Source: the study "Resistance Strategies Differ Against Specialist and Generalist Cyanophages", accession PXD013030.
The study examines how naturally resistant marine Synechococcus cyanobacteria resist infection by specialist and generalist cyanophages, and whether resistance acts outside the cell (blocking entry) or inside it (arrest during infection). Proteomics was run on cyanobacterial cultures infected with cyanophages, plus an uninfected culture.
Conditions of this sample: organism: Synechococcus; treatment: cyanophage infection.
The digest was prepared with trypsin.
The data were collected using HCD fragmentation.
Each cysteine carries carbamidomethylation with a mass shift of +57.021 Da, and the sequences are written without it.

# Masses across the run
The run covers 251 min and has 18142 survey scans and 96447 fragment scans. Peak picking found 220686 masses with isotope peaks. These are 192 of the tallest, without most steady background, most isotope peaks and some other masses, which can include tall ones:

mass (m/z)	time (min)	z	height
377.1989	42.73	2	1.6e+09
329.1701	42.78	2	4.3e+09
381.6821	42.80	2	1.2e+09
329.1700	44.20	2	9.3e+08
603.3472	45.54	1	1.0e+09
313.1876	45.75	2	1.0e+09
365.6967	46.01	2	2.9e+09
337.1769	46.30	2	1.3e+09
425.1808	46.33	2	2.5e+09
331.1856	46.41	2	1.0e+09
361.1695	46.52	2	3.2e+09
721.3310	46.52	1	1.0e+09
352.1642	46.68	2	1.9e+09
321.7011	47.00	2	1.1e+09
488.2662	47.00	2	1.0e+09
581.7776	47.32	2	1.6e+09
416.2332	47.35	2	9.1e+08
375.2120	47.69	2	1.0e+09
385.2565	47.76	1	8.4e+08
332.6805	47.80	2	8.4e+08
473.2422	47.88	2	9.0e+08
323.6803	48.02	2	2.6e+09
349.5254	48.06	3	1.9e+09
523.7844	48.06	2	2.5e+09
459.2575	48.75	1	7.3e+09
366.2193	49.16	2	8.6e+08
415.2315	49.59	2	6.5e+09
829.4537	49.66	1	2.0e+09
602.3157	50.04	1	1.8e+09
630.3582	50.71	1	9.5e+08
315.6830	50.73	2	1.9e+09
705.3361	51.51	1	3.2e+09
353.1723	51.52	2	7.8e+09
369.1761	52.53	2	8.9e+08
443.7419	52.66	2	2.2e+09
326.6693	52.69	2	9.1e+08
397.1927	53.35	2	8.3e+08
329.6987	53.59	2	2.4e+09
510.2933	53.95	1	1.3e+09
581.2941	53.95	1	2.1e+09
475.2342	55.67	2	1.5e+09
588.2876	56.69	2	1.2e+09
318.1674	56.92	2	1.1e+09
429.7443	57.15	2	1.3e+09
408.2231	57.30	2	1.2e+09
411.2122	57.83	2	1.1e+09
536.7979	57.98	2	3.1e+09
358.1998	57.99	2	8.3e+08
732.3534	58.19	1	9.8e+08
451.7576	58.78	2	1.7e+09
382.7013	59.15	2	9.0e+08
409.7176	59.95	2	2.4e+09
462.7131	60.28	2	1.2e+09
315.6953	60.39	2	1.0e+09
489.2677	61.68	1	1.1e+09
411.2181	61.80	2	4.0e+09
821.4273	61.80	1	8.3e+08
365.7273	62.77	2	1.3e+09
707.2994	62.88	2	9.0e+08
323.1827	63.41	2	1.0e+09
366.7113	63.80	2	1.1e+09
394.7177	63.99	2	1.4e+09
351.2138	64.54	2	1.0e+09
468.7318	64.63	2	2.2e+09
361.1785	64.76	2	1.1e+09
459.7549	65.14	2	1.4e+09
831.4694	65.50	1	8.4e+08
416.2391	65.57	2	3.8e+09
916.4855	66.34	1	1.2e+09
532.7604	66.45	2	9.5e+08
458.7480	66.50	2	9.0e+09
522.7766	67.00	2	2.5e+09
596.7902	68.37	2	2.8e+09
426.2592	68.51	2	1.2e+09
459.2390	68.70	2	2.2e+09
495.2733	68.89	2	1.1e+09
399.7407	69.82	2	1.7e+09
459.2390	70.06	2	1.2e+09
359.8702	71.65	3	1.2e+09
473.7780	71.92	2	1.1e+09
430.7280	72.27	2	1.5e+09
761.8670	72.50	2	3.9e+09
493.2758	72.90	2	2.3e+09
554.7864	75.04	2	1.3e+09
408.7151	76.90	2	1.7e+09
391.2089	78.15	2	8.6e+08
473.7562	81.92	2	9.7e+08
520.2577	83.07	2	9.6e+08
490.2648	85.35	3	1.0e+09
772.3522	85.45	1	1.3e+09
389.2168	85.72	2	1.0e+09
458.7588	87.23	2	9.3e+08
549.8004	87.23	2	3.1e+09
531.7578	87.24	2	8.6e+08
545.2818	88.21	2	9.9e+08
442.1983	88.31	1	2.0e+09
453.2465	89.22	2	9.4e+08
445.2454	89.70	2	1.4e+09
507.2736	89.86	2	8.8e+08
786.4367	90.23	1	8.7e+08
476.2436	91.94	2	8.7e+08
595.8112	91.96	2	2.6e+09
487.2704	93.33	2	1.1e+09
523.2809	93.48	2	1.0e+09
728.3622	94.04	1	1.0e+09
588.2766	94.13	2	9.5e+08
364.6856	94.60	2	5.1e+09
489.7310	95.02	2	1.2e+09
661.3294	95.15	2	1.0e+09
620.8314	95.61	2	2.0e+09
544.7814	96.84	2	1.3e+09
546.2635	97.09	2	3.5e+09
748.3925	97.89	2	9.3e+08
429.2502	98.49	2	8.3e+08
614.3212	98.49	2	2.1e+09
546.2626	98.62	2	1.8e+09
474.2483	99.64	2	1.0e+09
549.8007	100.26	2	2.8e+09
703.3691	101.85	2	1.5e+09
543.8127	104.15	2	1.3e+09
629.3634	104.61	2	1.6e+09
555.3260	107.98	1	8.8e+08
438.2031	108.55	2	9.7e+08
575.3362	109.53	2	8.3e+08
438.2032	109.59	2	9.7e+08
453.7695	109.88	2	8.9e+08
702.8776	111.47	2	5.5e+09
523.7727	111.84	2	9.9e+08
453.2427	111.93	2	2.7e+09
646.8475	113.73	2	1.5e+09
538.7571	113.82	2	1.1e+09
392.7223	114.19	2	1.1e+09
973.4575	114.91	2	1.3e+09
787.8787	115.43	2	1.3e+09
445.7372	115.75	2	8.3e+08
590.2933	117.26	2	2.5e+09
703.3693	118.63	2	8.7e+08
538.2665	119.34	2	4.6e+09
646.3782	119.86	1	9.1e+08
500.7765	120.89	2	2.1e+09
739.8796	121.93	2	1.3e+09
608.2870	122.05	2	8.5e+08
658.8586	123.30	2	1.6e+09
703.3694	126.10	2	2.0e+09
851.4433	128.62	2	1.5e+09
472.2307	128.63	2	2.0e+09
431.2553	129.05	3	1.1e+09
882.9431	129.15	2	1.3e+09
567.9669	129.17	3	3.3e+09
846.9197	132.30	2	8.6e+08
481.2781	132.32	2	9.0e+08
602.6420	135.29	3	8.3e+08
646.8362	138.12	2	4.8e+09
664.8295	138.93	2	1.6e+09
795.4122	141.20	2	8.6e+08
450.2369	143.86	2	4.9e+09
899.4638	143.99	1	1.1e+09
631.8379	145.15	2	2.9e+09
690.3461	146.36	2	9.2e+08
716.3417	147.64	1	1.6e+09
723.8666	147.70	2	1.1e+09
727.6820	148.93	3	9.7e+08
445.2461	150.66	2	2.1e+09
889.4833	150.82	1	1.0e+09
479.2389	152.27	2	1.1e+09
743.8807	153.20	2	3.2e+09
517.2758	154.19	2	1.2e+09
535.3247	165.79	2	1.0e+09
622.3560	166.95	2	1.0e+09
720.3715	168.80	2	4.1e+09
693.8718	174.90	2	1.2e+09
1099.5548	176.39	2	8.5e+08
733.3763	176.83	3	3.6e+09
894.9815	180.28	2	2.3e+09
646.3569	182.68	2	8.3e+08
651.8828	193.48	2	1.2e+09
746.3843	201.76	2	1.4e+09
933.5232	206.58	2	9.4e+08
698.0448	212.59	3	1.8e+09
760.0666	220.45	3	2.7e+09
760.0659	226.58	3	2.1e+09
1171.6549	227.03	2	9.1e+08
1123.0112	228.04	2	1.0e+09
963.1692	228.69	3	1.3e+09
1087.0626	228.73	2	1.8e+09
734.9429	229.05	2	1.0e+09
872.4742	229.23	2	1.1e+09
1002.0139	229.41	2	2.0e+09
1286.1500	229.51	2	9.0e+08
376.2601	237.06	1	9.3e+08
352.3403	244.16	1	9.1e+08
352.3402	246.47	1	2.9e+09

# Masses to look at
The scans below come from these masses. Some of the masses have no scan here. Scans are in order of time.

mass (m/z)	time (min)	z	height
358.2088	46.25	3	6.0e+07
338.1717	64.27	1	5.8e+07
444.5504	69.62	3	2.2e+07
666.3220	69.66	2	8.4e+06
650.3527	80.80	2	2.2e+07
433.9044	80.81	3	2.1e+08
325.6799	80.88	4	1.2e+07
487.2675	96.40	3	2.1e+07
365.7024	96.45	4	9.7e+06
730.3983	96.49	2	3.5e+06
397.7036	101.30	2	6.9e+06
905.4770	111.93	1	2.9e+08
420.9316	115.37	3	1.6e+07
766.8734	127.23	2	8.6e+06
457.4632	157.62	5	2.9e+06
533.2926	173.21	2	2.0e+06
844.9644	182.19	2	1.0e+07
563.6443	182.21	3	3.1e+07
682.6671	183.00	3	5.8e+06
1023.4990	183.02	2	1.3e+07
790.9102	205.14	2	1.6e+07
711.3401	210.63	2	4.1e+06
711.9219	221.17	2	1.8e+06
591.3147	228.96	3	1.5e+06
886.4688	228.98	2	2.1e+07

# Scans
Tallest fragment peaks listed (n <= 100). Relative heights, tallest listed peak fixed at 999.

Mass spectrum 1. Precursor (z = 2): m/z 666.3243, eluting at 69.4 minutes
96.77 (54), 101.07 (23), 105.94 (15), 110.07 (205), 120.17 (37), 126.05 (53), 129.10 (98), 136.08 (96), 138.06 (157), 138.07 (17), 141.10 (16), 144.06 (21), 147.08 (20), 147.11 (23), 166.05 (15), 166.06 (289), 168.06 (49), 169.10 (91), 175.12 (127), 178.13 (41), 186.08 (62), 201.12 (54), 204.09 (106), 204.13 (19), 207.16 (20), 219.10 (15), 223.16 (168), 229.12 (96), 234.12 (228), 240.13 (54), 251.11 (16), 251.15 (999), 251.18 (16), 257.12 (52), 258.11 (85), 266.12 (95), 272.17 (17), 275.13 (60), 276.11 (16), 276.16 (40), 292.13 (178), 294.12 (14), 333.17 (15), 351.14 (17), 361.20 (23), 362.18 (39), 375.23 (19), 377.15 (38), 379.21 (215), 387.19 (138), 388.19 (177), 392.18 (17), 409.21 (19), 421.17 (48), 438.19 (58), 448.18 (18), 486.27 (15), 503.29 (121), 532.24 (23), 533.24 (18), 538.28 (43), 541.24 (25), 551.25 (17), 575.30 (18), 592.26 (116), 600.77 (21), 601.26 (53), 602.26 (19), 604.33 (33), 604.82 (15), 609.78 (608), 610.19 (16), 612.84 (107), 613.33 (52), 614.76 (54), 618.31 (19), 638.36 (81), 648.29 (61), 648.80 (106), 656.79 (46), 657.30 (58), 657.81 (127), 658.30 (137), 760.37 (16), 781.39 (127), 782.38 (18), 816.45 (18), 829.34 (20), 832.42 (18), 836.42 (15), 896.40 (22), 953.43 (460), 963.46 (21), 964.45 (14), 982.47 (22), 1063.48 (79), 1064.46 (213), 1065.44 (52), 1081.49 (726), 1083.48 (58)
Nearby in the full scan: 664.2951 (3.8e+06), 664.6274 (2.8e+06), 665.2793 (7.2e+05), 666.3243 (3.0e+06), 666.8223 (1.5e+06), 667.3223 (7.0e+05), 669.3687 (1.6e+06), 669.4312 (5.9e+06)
Peptide matches:
1. LHQGDYDQVTR (confidence 0.99)
Interpreted peaks: 101.07 is Imm-Q; 110.07 is Imm-H; 136.08 is Imm-Y; 175.12 is y(1)+; 201.12 is internal VT; 223.16 is a(2)+; 251.15 is b(2)+; 266.12 is internal HQ; 276.16 is y(2)+; 361.20 is b(3)-H2O+; 362.18 is b(3)-NH3+; 375.23 is y(3)+; 379.21 is b(3)+; 486.27 is y(4)-NH3+; 503.29 is y(4)+; 532.24 is y(9)-H2O++; 533.24 is b(5)-H2O+; 541.24 is y(9)++; 551.25 is b(5)+; 600.77 is y(10)-H2O++; 601.26 is y(10)-NH3++; 609.78 is y(10)++; 618.31 is y(5)+; 657.30 is parent-H2O++; 657.81 is parent-NH3++; 781.39 is y(6)+; 829.34 is b(7)+; 896.40 is y(7)+; 953.43 is y(8)+; 1063.48 is y(9)-H2O+; 1064.46 is y(9)-NH3+; 1081.49 is y(9)+

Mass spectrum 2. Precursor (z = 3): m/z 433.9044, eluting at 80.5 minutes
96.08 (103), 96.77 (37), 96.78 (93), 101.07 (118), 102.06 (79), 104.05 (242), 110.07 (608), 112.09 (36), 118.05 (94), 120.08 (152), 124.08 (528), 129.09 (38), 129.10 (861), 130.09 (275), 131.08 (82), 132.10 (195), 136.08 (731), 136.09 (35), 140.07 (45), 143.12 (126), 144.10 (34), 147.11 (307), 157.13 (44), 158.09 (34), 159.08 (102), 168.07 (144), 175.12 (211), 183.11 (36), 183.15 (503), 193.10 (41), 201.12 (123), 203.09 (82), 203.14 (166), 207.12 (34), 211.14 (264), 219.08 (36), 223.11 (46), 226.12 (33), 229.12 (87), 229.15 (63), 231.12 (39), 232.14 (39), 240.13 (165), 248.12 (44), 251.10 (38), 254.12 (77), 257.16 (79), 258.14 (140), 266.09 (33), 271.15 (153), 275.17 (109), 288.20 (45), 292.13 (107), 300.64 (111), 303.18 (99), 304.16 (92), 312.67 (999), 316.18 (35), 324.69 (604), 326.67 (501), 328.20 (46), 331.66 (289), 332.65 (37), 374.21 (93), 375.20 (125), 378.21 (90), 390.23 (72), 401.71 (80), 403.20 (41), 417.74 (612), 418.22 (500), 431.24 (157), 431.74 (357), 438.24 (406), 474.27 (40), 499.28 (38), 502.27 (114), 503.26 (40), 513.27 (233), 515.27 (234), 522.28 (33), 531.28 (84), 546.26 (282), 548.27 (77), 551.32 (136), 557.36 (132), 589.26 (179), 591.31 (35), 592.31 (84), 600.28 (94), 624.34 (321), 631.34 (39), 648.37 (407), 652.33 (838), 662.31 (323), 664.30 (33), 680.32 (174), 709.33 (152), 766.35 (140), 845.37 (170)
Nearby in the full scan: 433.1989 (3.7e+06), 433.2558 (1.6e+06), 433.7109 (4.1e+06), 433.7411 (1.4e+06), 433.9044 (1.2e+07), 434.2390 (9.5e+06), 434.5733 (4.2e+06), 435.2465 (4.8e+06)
Peptide matches:
1. NRFPHPIYQK (confidence 0.99)
Interpreted peaks: 101.07 is Imm-Q; 110.07 is Imm-H; 112.09 is Imm-R-NH3; 120.08 is Imm-F; 129.10 is y(1)-H2O+; 130.09 is y(1)-NH3+; 136.08 is Imm-Y; 147.11 is y(1)+; 254.12 is b(2)-NH3+; 257.16 is y(2)-H2O+; 271.15 is b(2)+; 275.17 is y(2)+; 316.18 is y(5)-NH3++; 324.69 is y(5)++; 326.67 is b(5)++; 374.21 is internal PIY; 375.20 is b(6)++; 390.23 is a(3)+; 418.22 is b(3)+; 431.74 is b(7)++; 438.24 is y(3)+; 502.27 is internal PIYQ; 513.27 is b(8)++; 515.27 is b(4)+; 551.32 is y(4)+; 624.34 is a(5)+; 631.34 is y(5)-NH3+; 648.37 is y(5)+; 652.33 is b(5)+

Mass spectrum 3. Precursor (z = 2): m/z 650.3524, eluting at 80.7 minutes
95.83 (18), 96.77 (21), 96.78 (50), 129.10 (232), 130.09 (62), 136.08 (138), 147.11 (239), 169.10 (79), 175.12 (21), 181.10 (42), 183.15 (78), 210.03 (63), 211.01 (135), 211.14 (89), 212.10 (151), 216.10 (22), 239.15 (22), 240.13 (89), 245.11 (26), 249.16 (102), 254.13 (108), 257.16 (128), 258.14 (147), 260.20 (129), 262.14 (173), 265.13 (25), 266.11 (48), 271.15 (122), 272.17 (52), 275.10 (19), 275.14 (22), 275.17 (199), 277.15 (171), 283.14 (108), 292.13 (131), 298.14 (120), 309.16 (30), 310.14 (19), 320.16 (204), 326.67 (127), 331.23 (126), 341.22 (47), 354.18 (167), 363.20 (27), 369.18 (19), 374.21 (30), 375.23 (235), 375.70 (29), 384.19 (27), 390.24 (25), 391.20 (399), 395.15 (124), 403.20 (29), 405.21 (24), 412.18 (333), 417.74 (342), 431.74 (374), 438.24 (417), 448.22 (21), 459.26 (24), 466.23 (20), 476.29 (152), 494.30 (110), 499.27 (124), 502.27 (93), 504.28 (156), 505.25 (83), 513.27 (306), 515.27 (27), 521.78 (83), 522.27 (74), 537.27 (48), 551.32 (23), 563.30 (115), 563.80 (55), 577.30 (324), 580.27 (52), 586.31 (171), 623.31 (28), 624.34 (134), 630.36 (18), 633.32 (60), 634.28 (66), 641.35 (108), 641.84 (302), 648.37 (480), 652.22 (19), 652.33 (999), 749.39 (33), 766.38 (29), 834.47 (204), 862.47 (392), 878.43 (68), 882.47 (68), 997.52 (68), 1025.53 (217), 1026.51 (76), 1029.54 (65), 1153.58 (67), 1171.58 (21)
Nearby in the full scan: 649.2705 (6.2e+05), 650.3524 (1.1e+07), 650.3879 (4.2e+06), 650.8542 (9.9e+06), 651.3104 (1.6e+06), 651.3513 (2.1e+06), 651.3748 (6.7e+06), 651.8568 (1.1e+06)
Same neutral mass as scan 2, at another charge and at about the same time. Recurring here: scan 2's b(5)++, b(7)++, b(8)++, y(1)+, y(2)+, y(3)+, y(4)+ and y(5)+.
Peptide matches:
1. NRFPHPIYQK (confidence 0.99)
Interpreted peaks: 129.10 is y(1)-H2O+; 130.09 is y(1)-NH3+; 136.08 is Imm-Y; 147.11 is y(1)+; 183.15 is internal PI-CO; 211.14 is internal PI; 249.16 is internal IY-CO; 254.13 is b(2)-NH3+; 257.16 is y(2)-H2O+; 258.14 is y(2)-NH3+; 271.15 is b(2)+; 275.17 is y(2)+; 277.15 is internal IY; 292.13 is internal YQ; 326.67 is b(5)++; 374.21 is internal PIY; 405.21 is internal IYQ; 431.74 is b(7)++; 438.24 is y(3)+; 502.27 is internal PIYQ; 513.27 is b(8)++; 515.27 is b(4)+; 551.32 is y(4)+; 577.30 is b(9)++; 624.34 is a(5)+; 641.35 is parent-H2O++; 641.84 is parent-NH3++; 648.37 is y(5)+; 652.33 is b(5)+; 749.39 is b(6)+; 834.47 is a(7)+; 862.47 is b(7)+; 882.47 is y(7)+; 1025.53 is b(8)+

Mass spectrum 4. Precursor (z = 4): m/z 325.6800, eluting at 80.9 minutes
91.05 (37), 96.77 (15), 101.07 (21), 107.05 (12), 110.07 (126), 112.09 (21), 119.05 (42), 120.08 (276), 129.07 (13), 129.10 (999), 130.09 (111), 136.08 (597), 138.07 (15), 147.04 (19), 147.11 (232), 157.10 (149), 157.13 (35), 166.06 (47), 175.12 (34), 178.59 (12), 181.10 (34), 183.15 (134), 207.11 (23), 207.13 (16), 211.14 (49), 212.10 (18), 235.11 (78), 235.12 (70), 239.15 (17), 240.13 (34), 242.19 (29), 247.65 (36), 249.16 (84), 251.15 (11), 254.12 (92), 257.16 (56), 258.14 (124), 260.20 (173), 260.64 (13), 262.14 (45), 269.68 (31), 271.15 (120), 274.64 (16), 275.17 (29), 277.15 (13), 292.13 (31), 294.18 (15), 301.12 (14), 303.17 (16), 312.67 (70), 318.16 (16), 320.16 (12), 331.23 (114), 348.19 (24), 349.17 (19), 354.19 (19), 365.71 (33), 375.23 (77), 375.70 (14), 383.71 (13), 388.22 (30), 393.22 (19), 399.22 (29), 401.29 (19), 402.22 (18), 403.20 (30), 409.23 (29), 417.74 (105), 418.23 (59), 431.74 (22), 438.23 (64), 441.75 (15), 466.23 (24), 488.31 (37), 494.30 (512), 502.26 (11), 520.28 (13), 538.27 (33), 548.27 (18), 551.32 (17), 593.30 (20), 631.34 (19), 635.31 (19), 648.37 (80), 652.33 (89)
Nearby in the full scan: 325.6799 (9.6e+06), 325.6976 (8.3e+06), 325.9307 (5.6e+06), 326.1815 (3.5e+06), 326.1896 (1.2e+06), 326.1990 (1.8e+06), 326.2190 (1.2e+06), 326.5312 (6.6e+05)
The same neutral mass as scan 2, in a different charge state and at about the same time. Shared peaks include scan 2's b(2)+, b(5)+, b(7)++, y(1)+, y(2)+, y(3)+, y(4)+ and y(5)+.
Peptide matches:
1. NRFPHPIYQK (confidence 0.99)
Interpreted peaks: 101.07 is Imm-Q; 110.07 is Imm-H; 112.09 is Imm-R-NH3; 120.08 is Imm-F; 129.10 is y(1)-H2O+; 130.09 is y(1)-NH3+; 136.08 is Imm-Y; 147.11 is y(1)+; 254.12 is b(2)-NH3+; 257.16 is y(2)-H2O+; 258.14 is y(8)++++; 271.15 is b(2)+; 275.17 is y(2)+; 318.16 is b(5)-NH3++; 393.22 is y(6)++; 431.74 is b(7)++; 438.23 is y(3)+; 441.75 is y(7)++; 502.26 is internal PIYQ; 551.32 is y(4)+; 631.34 is y(5)-NH3+; 635.31 is b(5)-NH3+; 648.37 is y(5)+; 652.33 is b(5)+

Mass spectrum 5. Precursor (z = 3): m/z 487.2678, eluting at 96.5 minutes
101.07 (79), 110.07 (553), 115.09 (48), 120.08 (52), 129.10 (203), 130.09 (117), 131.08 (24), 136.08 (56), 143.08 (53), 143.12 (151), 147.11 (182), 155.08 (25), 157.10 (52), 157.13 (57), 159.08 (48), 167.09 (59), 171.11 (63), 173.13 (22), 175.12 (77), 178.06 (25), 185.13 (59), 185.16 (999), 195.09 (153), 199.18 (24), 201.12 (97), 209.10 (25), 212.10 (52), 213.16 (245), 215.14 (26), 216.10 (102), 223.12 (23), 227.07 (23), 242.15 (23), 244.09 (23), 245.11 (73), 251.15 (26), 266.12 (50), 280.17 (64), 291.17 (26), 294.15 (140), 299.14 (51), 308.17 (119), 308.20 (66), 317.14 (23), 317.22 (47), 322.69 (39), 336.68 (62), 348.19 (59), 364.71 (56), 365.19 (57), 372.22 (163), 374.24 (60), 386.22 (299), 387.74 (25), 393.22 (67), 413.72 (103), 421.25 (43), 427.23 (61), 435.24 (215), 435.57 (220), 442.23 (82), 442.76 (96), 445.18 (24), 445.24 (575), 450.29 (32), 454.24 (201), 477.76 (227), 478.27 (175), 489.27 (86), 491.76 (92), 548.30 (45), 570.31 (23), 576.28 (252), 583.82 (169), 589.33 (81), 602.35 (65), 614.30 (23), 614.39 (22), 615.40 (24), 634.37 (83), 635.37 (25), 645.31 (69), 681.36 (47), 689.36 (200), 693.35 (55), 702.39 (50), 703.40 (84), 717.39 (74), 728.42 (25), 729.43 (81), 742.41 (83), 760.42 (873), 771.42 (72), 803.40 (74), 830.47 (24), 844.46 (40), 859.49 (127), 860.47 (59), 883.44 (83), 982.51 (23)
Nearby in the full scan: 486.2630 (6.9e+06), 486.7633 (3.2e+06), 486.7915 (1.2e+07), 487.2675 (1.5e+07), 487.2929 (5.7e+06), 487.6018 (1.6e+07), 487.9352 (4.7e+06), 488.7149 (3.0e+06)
Peptide matches:
1. VGHAIVGHLMPGGSK (confidence 0.99)
Interpreted peaks: 110.07 is Imm-H; 129.10 is a(2)+; 130.09 is y(1)-NH3+; 147.11 is y(1)+; 157.10 is b(2)+; 212.10 is internal PGG; 223.12 is y(5)++; 266.12 is internal GHA; 291.17 is y(3)+; 294.15 is b(3)+; 299.14 is internal PGGS; 308.17 is internal GHL; 348.19 is y(4)+; 365.19 is b(4)+; 386.22 is b(8)++; 413.72 is y(8)++; 427.23 is y(5)-H2O+; 435.24 is y(13)+++; 435.57 is y(13)+++ iso1; 442.23 is y(9)++; 442.76 is b(9)++; 445.24 is y(5)+; 454.24 is y(14)+++; 491.76 is y(10)++; 548.30 is y(11)++; 576.28 is y(6)+; 583.82 is y(12)++; 689.36 is y(7)+; 771.42 is b(8)+; 883.44 is y(9)+; 982.51 is y(10)+

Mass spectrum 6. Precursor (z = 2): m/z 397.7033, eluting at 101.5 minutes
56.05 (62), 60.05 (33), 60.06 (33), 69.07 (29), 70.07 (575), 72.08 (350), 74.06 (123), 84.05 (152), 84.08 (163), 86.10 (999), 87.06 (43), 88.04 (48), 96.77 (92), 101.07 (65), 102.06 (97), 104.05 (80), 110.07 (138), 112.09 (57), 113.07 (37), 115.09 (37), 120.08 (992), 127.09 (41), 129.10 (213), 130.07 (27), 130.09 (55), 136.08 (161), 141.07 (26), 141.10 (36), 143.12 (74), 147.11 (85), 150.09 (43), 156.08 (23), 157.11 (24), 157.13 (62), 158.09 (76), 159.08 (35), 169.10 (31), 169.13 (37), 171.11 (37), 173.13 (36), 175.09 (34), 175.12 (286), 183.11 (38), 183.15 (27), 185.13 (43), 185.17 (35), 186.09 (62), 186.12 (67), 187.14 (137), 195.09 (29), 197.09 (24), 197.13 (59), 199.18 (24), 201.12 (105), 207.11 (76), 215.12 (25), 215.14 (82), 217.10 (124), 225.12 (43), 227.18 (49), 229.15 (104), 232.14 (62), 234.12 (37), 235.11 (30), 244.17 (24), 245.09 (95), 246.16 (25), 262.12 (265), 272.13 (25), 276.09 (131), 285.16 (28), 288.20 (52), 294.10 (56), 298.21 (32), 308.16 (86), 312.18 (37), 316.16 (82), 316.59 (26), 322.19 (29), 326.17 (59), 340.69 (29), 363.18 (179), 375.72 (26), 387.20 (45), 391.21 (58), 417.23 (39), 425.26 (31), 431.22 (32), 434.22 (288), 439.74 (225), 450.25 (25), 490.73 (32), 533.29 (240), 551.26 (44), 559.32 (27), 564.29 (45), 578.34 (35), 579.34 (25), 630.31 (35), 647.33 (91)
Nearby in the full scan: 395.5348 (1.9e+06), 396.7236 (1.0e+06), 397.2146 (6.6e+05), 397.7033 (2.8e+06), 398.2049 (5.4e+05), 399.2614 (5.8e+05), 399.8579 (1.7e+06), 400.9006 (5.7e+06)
Peptide matches:
1. FNVAMGR (confidence 0.99)
Interpreted peaks: 72.08 is Imm-V; 87.06 is Imm-N; 104.05 is Imm-M; 112.09 is Imm-R-NH3; 120.08 is Imm-F; 157.11 is y(1)-H2O+; 158.09 is y(1)-NH3+; 175.12 is y(1)+; 215.12 is y(2)-NH3+; 232.14 is y(2)+; 234.12 is a(2)+; 245.09 is b(2)-NH3+; 262.12 is b(2)+; 285.16 is internal NVA; 363.18 is y(3)+; 434.22 is y(4)+; 533.29 is y(5)+; 630.31 is y(6)-NH3+; 647.33 is y(6)+

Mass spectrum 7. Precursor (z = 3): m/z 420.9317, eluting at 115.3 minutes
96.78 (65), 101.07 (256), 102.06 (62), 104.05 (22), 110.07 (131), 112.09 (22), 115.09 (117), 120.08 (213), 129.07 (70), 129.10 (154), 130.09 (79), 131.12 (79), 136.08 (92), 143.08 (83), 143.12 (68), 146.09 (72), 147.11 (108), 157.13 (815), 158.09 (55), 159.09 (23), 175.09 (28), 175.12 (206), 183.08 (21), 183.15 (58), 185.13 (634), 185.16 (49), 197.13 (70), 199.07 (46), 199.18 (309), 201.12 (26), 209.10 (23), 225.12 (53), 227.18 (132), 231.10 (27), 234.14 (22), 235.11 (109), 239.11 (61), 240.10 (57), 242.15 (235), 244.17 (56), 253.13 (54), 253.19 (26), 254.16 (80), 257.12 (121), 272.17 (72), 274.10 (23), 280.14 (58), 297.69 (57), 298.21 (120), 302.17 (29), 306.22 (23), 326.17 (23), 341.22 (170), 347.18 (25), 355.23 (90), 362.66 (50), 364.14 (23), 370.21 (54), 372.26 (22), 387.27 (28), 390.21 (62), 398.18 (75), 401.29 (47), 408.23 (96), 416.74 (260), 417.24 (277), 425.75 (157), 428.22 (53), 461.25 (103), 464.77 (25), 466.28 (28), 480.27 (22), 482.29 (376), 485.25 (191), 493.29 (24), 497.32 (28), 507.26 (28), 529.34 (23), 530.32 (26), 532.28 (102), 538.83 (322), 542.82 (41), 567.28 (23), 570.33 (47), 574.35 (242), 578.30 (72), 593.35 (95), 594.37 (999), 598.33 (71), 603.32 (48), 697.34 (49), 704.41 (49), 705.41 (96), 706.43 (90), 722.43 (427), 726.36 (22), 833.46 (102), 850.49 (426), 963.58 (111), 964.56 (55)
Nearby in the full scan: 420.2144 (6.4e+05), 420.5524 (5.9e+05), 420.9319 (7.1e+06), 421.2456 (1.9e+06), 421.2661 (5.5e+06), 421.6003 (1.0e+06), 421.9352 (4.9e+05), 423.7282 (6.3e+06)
Peptide matches:
1. LALLQQPRPPK (confidence 0.99)
Interpreted peaks: 101.07 is Imm-Q; 112.09 is Imm-R-NH3; 129.10 is y(1)-H2O+; 130.09 is y(1)-NH3+; 147.11 is y(1)+; 157.13 is a(2)+; 185.13 is b(2)+; 199.18 is internal LL-CO; 227.18 is internal LL; 242.15 is internal LQ; 244.17 is y(2)+; 254.16 is internal PR; 257.12 is internal QQ; 297.69 is y(5)++; 298.21 is b(3)+; 341.22 is y(3)+; 355.23 is internal LLQ; 370.21 is internal LQQ; 417.24 is y(7)-NH3++; 425.75 is y(7)++; 482.29 is y(8)++; 497.32 is y(4)+; 530.32 is y(9)-NH3++; 538.83 is y(9)++; 574.35 is y(10)++; 594.37 is y(5)+; 705.41 is y(6)-NH3+; 722.43 is y(6)+; 833.46 is y(7)-NH3+; 850.49 is y(7)+; 963.58 is y(8)+

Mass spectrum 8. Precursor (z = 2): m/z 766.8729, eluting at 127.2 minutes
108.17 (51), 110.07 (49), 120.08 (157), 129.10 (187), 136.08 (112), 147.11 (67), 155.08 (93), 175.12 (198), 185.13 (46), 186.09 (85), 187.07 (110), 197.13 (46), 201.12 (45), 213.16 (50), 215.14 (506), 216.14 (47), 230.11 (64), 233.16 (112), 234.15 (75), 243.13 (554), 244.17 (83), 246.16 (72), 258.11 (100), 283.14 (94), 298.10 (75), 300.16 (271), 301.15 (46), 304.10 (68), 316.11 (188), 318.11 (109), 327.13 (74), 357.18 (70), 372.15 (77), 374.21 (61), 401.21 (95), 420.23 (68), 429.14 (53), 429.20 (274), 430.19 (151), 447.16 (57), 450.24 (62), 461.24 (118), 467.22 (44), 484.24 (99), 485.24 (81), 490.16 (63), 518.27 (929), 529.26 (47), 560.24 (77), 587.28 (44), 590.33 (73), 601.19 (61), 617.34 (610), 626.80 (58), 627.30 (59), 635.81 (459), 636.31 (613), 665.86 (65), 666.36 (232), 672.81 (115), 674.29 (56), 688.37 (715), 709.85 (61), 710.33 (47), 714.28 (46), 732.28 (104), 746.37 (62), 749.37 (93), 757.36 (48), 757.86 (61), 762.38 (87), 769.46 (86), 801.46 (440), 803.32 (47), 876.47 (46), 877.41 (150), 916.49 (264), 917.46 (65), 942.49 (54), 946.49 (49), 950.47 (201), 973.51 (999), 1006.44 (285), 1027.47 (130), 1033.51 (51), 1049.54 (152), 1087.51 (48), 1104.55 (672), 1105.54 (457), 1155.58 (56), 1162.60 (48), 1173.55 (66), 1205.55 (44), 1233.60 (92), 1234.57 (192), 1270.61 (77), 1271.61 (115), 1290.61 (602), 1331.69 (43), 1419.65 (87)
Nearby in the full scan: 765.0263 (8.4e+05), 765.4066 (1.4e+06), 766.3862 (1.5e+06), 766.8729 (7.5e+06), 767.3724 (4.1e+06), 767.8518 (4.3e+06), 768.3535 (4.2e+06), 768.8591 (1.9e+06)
Peptide matches:
1. IEGEMGDLAVGSQAR (confidence 0.99)
Interpreted peaks: 175.12 is y(1)+; 185.13 is internal LA; 187.07 is internal EG; 215.14 is a(2)+; 243.13 is b(2)+; 246.16 is y(2)+; 298.10 is internal EGE-H2O; 300.16 is b(3)+; 304.10 is internal MGD; 316.11 is internal EGE; 318.11 is internal GEM; 357.18 is internal GDLA; 374.21 is y(3)+; 401.21 is a(4)+; 429.20 is b(4)+; 447.16 is internal EGEM; 461.24 is y(4)+; 518.27 is y(5)+; 560.24 is b(5)+; 617.34 is y(6)+; 688.37 is y(7)+; 710.33 is y(14)++; 714.28 is b(7)-H2O+; 732.28 is b(7)+; 757.86 is parent-H2O++; 801.46 is y(8)+; 916.49 is y(9)+; 973.51 is y(10)+; 1104.55 is y(11)+; 1233.60 is y(12)+; 1290.61 is y(13)+; 1419.65 is y(14)+

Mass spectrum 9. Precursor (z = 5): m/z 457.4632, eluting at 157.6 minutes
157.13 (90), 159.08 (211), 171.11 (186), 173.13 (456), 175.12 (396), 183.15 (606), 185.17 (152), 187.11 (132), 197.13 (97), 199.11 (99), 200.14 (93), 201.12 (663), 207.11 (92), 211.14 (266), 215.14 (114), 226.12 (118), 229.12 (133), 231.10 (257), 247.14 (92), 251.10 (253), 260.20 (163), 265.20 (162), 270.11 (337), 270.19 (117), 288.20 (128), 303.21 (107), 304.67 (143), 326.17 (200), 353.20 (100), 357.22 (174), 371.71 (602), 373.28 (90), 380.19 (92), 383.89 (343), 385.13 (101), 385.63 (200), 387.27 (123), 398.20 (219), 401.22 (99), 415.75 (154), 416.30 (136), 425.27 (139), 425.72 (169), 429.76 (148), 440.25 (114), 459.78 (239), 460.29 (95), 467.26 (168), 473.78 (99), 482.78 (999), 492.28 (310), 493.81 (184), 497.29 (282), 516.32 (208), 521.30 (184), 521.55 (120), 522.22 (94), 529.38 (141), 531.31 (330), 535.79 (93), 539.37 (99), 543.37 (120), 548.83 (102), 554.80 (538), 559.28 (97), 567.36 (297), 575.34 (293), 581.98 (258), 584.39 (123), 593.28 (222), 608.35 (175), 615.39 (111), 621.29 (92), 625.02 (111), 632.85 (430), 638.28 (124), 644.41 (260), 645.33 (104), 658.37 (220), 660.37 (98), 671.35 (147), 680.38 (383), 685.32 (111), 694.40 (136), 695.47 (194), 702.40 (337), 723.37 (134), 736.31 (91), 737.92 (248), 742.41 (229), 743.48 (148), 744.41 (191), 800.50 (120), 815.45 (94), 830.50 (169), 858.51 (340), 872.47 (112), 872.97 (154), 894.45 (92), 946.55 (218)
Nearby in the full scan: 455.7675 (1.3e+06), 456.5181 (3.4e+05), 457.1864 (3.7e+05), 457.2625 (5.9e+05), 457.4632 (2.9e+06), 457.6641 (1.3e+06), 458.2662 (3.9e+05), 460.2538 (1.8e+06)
Peptide matches:
1. RLSPIKPGDPIDYKDVDLLK selected as M+1 (confidence 0.99)
Interpreted peaks: 260.20 is y(2)+; 270.11 is internal PGD; 270.19 is b(2)+; 326.17 is internal DPI; 357.22 is b(3)+; 373.28 is y(3)+; 398.20 is internal KPGD; 415.75 is y(7)++; 425.27 is b(8)++; 440.25 is y(11)+++; 473.78 is b(9)-H2O++; 482.78 is b(9)++; 497.29 is y(8)++; 522.22 is internal DYKD; 531.31 is b(10)++; 539.37 is a(5)+; 554.80 is y(9)++; 567.36 is b(5)+; 608.35 is internal PIKPGD; 702.40 is y(6)+; 830.50 is y(7)+; 946.55 is b(9)-H2O+

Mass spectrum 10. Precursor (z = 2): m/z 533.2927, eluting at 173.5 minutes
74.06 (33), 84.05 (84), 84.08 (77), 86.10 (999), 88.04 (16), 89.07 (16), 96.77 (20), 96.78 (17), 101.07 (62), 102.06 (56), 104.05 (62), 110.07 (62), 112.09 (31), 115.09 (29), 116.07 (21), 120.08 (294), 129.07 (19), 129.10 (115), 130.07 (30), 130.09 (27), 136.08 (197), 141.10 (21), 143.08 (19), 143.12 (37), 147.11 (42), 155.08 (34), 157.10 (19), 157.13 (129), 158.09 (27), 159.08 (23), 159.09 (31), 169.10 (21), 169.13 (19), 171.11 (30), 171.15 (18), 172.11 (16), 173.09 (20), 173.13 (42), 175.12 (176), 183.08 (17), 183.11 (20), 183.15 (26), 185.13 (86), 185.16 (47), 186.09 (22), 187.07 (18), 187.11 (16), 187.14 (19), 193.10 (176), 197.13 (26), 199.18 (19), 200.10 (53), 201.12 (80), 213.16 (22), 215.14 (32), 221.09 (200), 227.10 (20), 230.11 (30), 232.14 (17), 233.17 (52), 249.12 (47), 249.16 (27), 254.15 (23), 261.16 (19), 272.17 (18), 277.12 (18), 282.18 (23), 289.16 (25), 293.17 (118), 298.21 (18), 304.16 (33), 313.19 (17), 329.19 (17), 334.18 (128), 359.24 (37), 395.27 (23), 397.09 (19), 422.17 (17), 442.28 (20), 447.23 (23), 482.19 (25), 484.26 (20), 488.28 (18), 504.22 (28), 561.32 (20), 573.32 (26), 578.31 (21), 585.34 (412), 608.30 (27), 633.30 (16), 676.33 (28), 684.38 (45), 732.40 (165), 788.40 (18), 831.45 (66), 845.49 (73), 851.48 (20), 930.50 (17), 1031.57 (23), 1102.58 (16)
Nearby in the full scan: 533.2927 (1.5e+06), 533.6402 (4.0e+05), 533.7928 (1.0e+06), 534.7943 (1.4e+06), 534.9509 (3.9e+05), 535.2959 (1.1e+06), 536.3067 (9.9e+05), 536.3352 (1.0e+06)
Peptide matches:
1. GYLFPEIAR (confidence 0.99)
Interpreted peaks: 84.05 is Imm-E-H2O; 86.10 is Imm-L/I; 102.06 is Imm-E; 112.09 is Imm-R-NH3; 120.08 is Imm-F; 136.08 is Imm-Y; 157.13 is internal IA-CO; 158.09 is y(1)-NH3+; 175.12 is y(1)+; 185.13 is internal IA; 193.10 is a(2)+; 221.09 is b(2)+; 227.10 is internal PE; 233.17 is internal LF-CO; 261.16 is internal LF; 293.17 is y(5)++; 334.18 is b(3)+; 359.24 is y(3)+; 488.28 is y(4)+; 585.34 is y(5)+; 732.40 is y(6)+; 845.49 is y(7)+

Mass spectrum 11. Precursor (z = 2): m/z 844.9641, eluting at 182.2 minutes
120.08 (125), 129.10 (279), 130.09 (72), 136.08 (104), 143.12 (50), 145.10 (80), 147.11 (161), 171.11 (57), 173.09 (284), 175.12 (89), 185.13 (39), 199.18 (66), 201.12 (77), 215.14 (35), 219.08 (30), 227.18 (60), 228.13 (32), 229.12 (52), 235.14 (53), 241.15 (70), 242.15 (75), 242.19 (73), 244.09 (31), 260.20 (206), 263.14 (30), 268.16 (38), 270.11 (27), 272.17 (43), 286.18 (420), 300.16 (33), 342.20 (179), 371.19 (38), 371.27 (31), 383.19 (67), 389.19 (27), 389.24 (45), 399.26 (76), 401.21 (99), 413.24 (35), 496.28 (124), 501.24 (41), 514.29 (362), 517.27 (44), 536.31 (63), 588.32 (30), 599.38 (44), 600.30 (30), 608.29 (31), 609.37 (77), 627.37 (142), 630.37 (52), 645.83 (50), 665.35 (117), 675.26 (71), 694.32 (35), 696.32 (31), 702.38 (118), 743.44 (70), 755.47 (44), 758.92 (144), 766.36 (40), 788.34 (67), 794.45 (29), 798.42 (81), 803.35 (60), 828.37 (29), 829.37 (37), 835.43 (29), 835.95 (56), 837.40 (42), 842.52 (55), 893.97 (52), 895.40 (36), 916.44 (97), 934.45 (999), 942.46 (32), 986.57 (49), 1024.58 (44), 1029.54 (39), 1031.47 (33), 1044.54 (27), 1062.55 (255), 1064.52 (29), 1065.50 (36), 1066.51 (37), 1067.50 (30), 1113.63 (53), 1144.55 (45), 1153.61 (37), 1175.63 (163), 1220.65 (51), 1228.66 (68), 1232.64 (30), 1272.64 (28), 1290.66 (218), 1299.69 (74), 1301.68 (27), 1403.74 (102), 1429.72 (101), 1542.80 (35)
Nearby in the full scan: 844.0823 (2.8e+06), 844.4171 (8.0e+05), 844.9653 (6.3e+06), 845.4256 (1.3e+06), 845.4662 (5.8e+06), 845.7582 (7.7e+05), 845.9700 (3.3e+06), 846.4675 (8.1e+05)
Peptide matches:
1. TALLDLKPGDEFEIK (confidence 0.99)
Interpreted peaks: 120.08 is Imm-F; 129.10 is y(1)-H2O+; 130.09 is y(1)-NH3+; 145.10 is a(2)+; 147.11 is y(1)+; 173.09 is b(2)+; 185.13 is internal AL; 199.18 is internal LL-CO; 201.12 is internal LD-CO; 227.18 is internal LL; 229.12 is internal LD; 242.19 is y(2)-H2O+; 260.20 is y(2)+; 268.16 is b(3)-H2O+; 270.11 is internal PGD; 286.18 is b(3)+; 342.20 is internal LLD; 371.27 is a(4)+; 389.24 is y(3)+; 399.26 is b(4)+; 413.24 is internal ALLD; 496.28 is b(5)-H2O+; 514.29 is b(5)+; 536.31 is y(4)+; 588.32 is y(10)++; 599.38 is a(6)+; 609.37 is b(6)-H2O+; 627.37 is b(6)+; 645.83 is y(11)++; 665.35 is y(5)+; 675.26 is internal PGDEFE; 702.38 is y(12)++; 755.47 is b(7)+; 758.92 is y(13)++; 835.95 is parent-H2O++; 837.40 is y(7)+; 916.44 is y(8)-H2O+; 934.45 is y(8)+; 1024.58 is b(10)+; 1044.54 is y(9)-H2O+; 1062.55 is y(9)+; 1153.61 is b(11)+; 1175.63 is y(10)+; 1272.64 is y(11)-H2O+; 1290.66 is y(11)+; 1403.74 is y(12)+; 1429.72 is b(13)+; 1542.80 is b(14)+

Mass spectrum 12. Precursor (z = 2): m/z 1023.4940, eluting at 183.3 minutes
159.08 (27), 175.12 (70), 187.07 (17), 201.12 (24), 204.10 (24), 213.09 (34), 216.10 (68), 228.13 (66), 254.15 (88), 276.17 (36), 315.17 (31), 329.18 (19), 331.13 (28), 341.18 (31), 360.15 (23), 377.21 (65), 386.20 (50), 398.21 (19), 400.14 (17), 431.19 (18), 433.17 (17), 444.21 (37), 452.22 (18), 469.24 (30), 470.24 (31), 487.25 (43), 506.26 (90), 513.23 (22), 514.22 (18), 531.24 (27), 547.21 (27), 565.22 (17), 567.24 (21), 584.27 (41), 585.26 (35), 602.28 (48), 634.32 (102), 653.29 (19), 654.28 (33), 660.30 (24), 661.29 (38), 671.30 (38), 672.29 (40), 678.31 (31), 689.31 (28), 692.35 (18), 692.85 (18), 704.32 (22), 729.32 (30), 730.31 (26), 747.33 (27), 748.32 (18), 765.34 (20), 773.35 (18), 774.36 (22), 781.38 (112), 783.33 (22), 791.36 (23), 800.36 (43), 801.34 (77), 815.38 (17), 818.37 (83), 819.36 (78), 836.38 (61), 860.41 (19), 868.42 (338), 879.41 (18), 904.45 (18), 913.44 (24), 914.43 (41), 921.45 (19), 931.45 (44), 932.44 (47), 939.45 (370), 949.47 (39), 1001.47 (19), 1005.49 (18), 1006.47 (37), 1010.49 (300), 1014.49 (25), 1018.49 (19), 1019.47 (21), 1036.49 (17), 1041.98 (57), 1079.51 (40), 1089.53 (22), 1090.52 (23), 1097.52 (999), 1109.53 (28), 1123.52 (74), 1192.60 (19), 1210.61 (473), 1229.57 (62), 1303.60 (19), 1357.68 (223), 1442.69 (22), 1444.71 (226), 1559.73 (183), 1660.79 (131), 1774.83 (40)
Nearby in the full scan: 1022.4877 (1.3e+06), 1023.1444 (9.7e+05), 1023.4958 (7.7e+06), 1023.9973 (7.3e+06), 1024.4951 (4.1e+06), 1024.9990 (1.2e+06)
Peptide matches:
1. ASLNTDSFISAASFQETTR (confidence 0.99)
Interpreted peaks: 159.08 is b(2)+; 175.12 is y(1)+; 201.12 is internal SL; 216.10 is internal NT; 228.13 is internal LN; 254.15 is b(3)-H2O+; 276.17 is y(2)+; 315.17 is internal SLN; 329.18 is internal LNT; 331.13 is internal NTD; 377.21 is y(3)+; 386.20 is b(4)+; 444.21 is internal LNTD; 469.24 is b(5)-H2O+; 487.25 is b(5)+; 506.26 is y(4)+; 584.27 is b(6)-H2O+; 585.26 is b(6)-NH3+; 602.28 is b(6)+; 634.32 is y(5)+; 671.30 is b(7)-H2O+; 672.29 is b(7)-NH3+; 689.31 is b(7)+; 781.38 is y(6)+; 818.37 is b(8)-H2O+; 819.36 is b(8)-NH3+; 836.38 is b(8)+; 868.42 is y(7)+; 921.45 is y(8)-H2O+; 931.45 is b(9)-H2O+; 932.44 is b(9)-NH3+; 939.45 is y(8)+; 949.47 is b(9)+; 1010.49 is y(9)+; 1014.49 is parent-H2O++; 1018.49 is b(10)-H2O+; 1019.47 is b(10)-NH3+; 1036.49 is b(10)+; 1079.51 is y(10)-H2O+; 1089.53 is b(11)-H2O+; 1097.52 is y(10)+; 1192.60 is y(11)-H2O+; 1210.61 is y(11)+; 1357.68 is y(12)+; 1444.71 is y(13)+; 1559.73 is y(14)+; 1660.79 is y(15)+; 1774.83 is y(16)+

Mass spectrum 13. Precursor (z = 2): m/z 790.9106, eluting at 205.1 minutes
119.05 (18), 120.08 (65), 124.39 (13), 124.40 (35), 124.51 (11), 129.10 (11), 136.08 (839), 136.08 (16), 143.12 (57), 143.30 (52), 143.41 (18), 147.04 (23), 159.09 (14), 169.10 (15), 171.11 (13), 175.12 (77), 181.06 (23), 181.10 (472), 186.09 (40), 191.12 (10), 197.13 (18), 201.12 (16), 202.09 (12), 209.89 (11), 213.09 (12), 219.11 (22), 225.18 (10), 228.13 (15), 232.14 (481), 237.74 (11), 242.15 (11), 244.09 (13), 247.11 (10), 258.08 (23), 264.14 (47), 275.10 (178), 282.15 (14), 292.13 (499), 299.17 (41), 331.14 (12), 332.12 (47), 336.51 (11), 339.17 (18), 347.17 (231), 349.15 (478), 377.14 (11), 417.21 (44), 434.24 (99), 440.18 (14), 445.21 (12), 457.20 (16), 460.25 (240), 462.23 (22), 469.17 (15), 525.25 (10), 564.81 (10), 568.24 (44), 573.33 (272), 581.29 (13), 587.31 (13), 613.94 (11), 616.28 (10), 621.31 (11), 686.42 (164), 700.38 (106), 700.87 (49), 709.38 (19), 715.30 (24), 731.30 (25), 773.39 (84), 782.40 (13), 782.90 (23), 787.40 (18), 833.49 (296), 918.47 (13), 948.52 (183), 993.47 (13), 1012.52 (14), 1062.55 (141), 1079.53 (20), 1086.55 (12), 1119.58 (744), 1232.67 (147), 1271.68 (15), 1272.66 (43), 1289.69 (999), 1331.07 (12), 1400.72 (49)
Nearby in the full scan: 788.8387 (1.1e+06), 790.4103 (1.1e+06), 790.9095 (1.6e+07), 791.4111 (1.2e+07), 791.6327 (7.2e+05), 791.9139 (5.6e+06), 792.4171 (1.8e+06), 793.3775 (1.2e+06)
Peptide matches:
1. YQGLGNDFLLIDGR (confidence 0.50)
2. YQGLGNDFLLLDGR (confidence 0.50)
Interpreted peaks, assuming the first: 120.08 is Imm-F; 136.08 is Imm-Y; 143.12 is internal GL-CO; 171.11 is internal GL; 175.12 is y(1)+; 186.09 is internal QG; 228.13 is internal GLG; 232.14 is y(2)+; 264.14 is a(2)+; 275.10 is b(2)-NH3+; 292.13 is b(2)+; 299.17 is internal QGL; 331.14 is b(3)-H2O+; 332.12 is b(3)-NH3+; 347.17 is y(3)+; 349.15 is b(3)+; 377.14 is internal NDF; 434.24 is a(4)+; 445.21 is b(4)-NH3+; 460.25 is y(4)+; 462.23 is b(4)+; 573.33 is y(5)+; 686.42 is y(6)+; 700.38 is y(13)-H2O++; 700.87 is y(13)-NH3++; 709.38 is y(13)++; 731.30 is b(7)-NH3+; 782.40 is parent-NH3++; 782.90 is parent-NH3++ iso1; 833.49 is y(7)+; 948.52 is y(8)+; 1062.55 is y(9)+; 1119.58 is y(10)+; 1232.67 is y(11)+; 1271.68 is y(12)-H2O+; 1272.66 is y(12)-NH3+; 1289.69 is y(12)+; 1400.72 is y(13)-NH3+

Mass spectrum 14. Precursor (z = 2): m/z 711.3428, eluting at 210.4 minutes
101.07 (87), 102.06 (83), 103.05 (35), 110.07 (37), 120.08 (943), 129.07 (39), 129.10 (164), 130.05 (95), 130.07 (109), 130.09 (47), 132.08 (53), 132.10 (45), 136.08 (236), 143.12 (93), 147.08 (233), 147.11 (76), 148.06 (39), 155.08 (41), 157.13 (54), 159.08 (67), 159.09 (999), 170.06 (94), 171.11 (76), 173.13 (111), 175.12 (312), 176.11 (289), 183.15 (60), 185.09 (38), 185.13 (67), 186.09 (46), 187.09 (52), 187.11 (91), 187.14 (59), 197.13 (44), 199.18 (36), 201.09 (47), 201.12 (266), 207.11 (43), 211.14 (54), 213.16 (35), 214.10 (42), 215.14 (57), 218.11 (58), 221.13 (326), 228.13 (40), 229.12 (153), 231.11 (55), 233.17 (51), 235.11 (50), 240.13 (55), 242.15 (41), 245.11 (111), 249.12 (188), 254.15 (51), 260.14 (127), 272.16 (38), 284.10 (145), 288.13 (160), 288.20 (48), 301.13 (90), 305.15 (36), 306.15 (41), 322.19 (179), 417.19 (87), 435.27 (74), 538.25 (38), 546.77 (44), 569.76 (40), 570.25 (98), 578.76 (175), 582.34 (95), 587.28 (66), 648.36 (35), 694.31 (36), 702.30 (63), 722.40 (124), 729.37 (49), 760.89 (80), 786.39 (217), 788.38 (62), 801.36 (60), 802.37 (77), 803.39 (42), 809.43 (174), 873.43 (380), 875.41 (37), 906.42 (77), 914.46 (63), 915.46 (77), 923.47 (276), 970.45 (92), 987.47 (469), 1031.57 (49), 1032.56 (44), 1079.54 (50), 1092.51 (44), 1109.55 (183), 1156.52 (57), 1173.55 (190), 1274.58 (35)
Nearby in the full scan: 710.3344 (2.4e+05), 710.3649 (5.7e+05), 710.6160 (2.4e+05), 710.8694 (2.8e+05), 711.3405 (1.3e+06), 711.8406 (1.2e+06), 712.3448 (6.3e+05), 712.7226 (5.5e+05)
Peptide matches:
1. FTWNSGM(+15.99)FLFR (confidence 0.99)
Interpreted peaks: 120.08 is Imm-F; 159.09 is Imm-W; 175.12 is y(1)+; 221.13 is a(2)+; 231.11 is b(2)-H2O+; 249.12 is b(2)+; 260.14 is internal TW-CO; 288.13 is internal TW; 301.13 is internal WN; 322.19 is y(2)+; 417.19 is b(3)-H2O+; 435.27 is y(3)+; 578.76 is y(9)-NH3++; 582.34 is y(4)+; 587.28 is y(9)++; 722.40 is y(6)-CH4SO+; 729.37 is y(5)+; 786.39 is y(6)+; 809.43 is y(7)-CH4SO+; 873.43 is y(7)+; 923.47 is y(8)-CH4SO+; 970.45 is y(8)-NH3+; 987.47 is y(8)+; 1109.55 is y(9)-CH4SO+; 1156.52 is y(9)-NH3+; 1173.55 is y(9)+

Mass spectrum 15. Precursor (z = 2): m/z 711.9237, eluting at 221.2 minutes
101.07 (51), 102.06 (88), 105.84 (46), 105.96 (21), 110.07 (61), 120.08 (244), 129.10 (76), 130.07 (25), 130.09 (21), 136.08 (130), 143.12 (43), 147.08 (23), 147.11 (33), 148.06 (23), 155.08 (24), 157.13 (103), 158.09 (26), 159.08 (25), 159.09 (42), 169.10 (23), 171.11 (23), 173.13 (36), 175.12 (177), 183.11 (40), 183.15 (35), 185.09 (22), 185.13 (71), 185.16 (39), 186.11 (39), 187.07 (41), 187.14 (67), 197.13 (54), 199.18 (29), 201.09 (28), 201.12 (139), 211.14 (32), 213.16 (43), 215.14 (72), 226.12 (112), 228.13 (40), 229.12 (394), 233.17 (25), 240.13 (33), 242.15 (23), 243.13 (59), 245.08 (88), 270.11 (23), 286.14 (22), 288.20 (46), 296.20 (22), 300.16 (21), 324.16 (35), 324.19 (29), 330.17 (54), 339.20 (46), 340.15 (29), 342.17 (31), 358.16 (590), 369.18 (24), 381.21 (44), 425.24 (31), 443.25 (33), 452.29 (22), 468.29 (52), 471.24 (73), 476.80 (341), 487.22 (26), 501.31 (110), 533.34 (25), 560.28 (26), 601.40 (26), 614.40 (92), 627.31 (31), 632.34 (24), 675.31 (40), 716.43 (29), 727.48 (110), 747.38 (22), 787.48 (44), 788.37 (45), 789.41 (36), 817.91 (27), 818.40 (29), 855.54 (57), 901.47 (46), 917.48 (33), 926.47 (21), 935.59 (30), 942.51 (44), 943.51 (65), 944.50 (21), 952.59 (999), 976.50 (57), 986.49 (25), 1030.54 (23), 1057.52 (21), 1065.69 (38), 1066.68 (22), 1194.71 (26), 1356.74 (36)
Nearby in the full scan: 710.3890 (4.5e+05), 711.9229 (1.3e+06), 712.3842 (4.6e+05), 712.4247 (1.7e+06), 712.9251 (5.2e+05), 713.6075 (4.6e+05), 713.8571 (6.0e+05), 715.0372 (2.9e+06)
Peptide matches:
1. LDELPQLINVLR (confidence 0.99)
Interpreted peaks: 101.07 is Imm-Q; 102.06 is Imm-E; 158.09 is y(1)-NH3+; 175.12 is y(1)+; 183.15 is internal LP-CO; 185.16 is internal VL-CO; 201.12 is a(2)+; 211.14 is internal LP; 213.16 is internal VL; 215.14 is internal EL-CO; 226.12 is internal PQ; 228.13 is internal IN; 229.12 is b(2)+; 242.15 is internal QL; 243.13 is internal EL; 245.08 is internal DE; 288.20 is y(2)+; 330.17 is a(3)+; 339.20 is internal LPQ; 340.15 is b(3)-H2O+; 358.16 is b(3)+; 443.25 is a(4)+; 452.29 is internal LPQL; 468.29 is y(8)-NH3++; 471.24 is b(4)+; 476.80 is y(8)++; 501.31 is y(4)+; 533.34 is y(9)++; 614.40 is y(5)+; 727.48 is y(6)+; 855.54 is y(7)+; 952.59 is y(8)+; 1065.69 is y(9)+; 1194.71 is y(10)+

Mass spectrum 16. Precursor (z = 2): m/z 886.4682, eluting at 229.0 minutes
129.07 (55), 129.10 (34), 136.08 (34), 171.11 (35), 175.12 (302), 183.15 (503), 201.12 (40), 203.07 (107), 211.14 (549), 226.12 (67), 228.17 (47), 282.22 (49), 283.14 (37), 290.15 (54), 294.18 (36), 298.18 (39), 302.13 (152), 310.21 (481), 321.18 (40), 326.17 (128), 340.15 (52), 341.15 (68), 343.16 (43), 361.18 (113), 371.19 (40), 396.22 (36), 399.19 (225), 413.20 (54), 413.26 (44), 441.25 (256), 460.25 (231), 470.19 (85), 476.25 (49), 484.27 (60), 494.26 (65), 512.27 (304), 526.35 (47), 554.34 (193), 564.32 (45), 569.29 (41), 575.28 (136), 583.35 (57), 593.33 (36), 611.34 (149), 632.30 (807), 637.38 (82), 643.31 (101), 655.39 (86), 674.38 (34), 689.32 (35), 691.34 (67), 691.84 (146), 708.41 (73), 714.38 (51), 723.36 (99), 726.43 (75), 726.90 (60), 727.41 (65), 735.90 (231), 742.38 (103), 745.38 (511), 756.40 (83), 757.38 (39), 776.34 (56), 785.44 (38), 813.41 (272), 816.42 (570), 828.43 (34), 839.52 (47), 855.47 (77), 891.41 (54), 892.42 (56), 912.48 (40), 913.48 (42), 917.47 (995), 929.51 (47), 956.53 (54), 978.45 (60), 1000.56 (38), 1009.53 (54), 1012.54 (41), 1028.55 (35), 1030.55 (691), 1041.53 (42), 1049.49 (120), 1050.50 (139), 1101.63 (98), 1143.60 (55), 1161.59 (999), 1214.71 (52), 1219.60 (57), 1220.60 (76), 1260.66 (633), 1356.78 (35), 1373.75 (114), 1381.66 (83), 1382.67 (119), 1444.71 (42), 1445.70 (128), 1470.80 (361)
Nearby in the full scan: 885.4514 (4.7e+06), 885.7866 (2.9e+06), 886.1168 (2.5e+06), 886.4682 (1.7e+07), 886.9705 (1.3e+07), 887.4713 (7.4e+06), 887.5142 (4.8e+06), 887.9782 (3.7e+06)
Peptide matches:
1. SDVPIVMLTALGDVADR (confidence 0.99)
Interpreted peaks: 171.11 is internal LG; 175.12 is y(1)+; 183.15 is internal PI-CO; 203.07 is b(2)+; 211.14 is internal PI; 290.15 is y(2)+; 302.13 is b(3)+; 310.21 is internal VPI; 343.16 is internal GDVA; 361.18 is y(3)+; 371.19 is a(4)+; 399.19 is b(4)+; 441.25 is internal PIVM; 460.25 is y(4)+; 484.27 is a(5)+; 494.26 is b(5)-H2O+; 512.27 is b(5)+; 554.34 is internal PIVML; 575.28 is y(5)+; 593.33 is b(6)-H2O+; 611.34 is b(6)+; 632.30 is y(6)+; 655.39 is internal PIVMLT; 714.38 is a(7)+; 726.90 is y(14)-H2O++; 735.90 is y(14)++; 742.38 is b(7)+; 745.38 is y(7)+; 785.44 is y(15)++; 816.42 is y(8)+; 855.47 is b(8)+; 917.47 is y(9)+; 1009.53 is b(10)-H2O+; 1012.54 is y(10)-H2O+; 1030.55 is y(10)+; 1161.59 is y(11)+; 1260.66 is y(12)+; 1373.75 is y(13)+; 1470.80 is y(14)+

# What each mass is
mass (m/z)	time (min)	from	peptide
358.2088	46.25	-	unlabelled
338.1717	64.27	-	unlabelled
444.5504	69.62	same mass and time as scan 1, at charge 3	LHQGDYDQVTR
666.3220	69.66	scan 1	LHQGDYDQVTR
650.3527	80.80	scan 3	NRFPHPIYQK
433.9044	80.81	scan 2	NRFPHPIYQK
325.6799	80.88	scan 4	NRFPHPIYQK
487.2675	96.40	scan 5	VGHAIVGHLMPGGSK
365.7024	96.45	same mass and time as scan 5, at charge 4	VGHAIVGHLMPGGSK
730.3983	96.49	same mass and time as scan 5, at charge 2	VGHAIVGHLMPGGSK
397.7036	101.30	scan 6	FNVAMGR
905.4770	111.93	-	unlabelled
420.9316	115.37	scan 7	LALLQQPRPPK
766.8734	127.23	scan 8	IEGEMGDLAVGSQAR
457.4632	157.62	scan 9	RLSPIKPGDPIDYKDVDLLK selected as M+1
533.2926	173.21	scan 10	GYLFPEIAR
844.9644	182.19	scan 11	TALLDLKPGDEFEIK
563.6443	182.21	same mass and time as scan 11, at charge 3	TALLDLKPGDEFEIK
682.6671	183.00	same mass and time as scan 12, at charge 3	ASLNTDSFISAASFQETTR
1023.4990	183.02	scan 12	ASLNTDSFISAASFQETTR
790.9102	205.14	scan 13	YQGLGNDFLLIDGR (I or L uncertain)
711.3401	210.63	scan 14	FTWNSGM(+15.99)FLFR
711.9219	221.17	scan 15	LDELPQLINVLR
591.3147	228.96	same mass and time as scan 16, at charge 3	SDVPIVMLTALGDVADR
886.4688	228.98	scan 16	SDVPIVMLTALGDVADR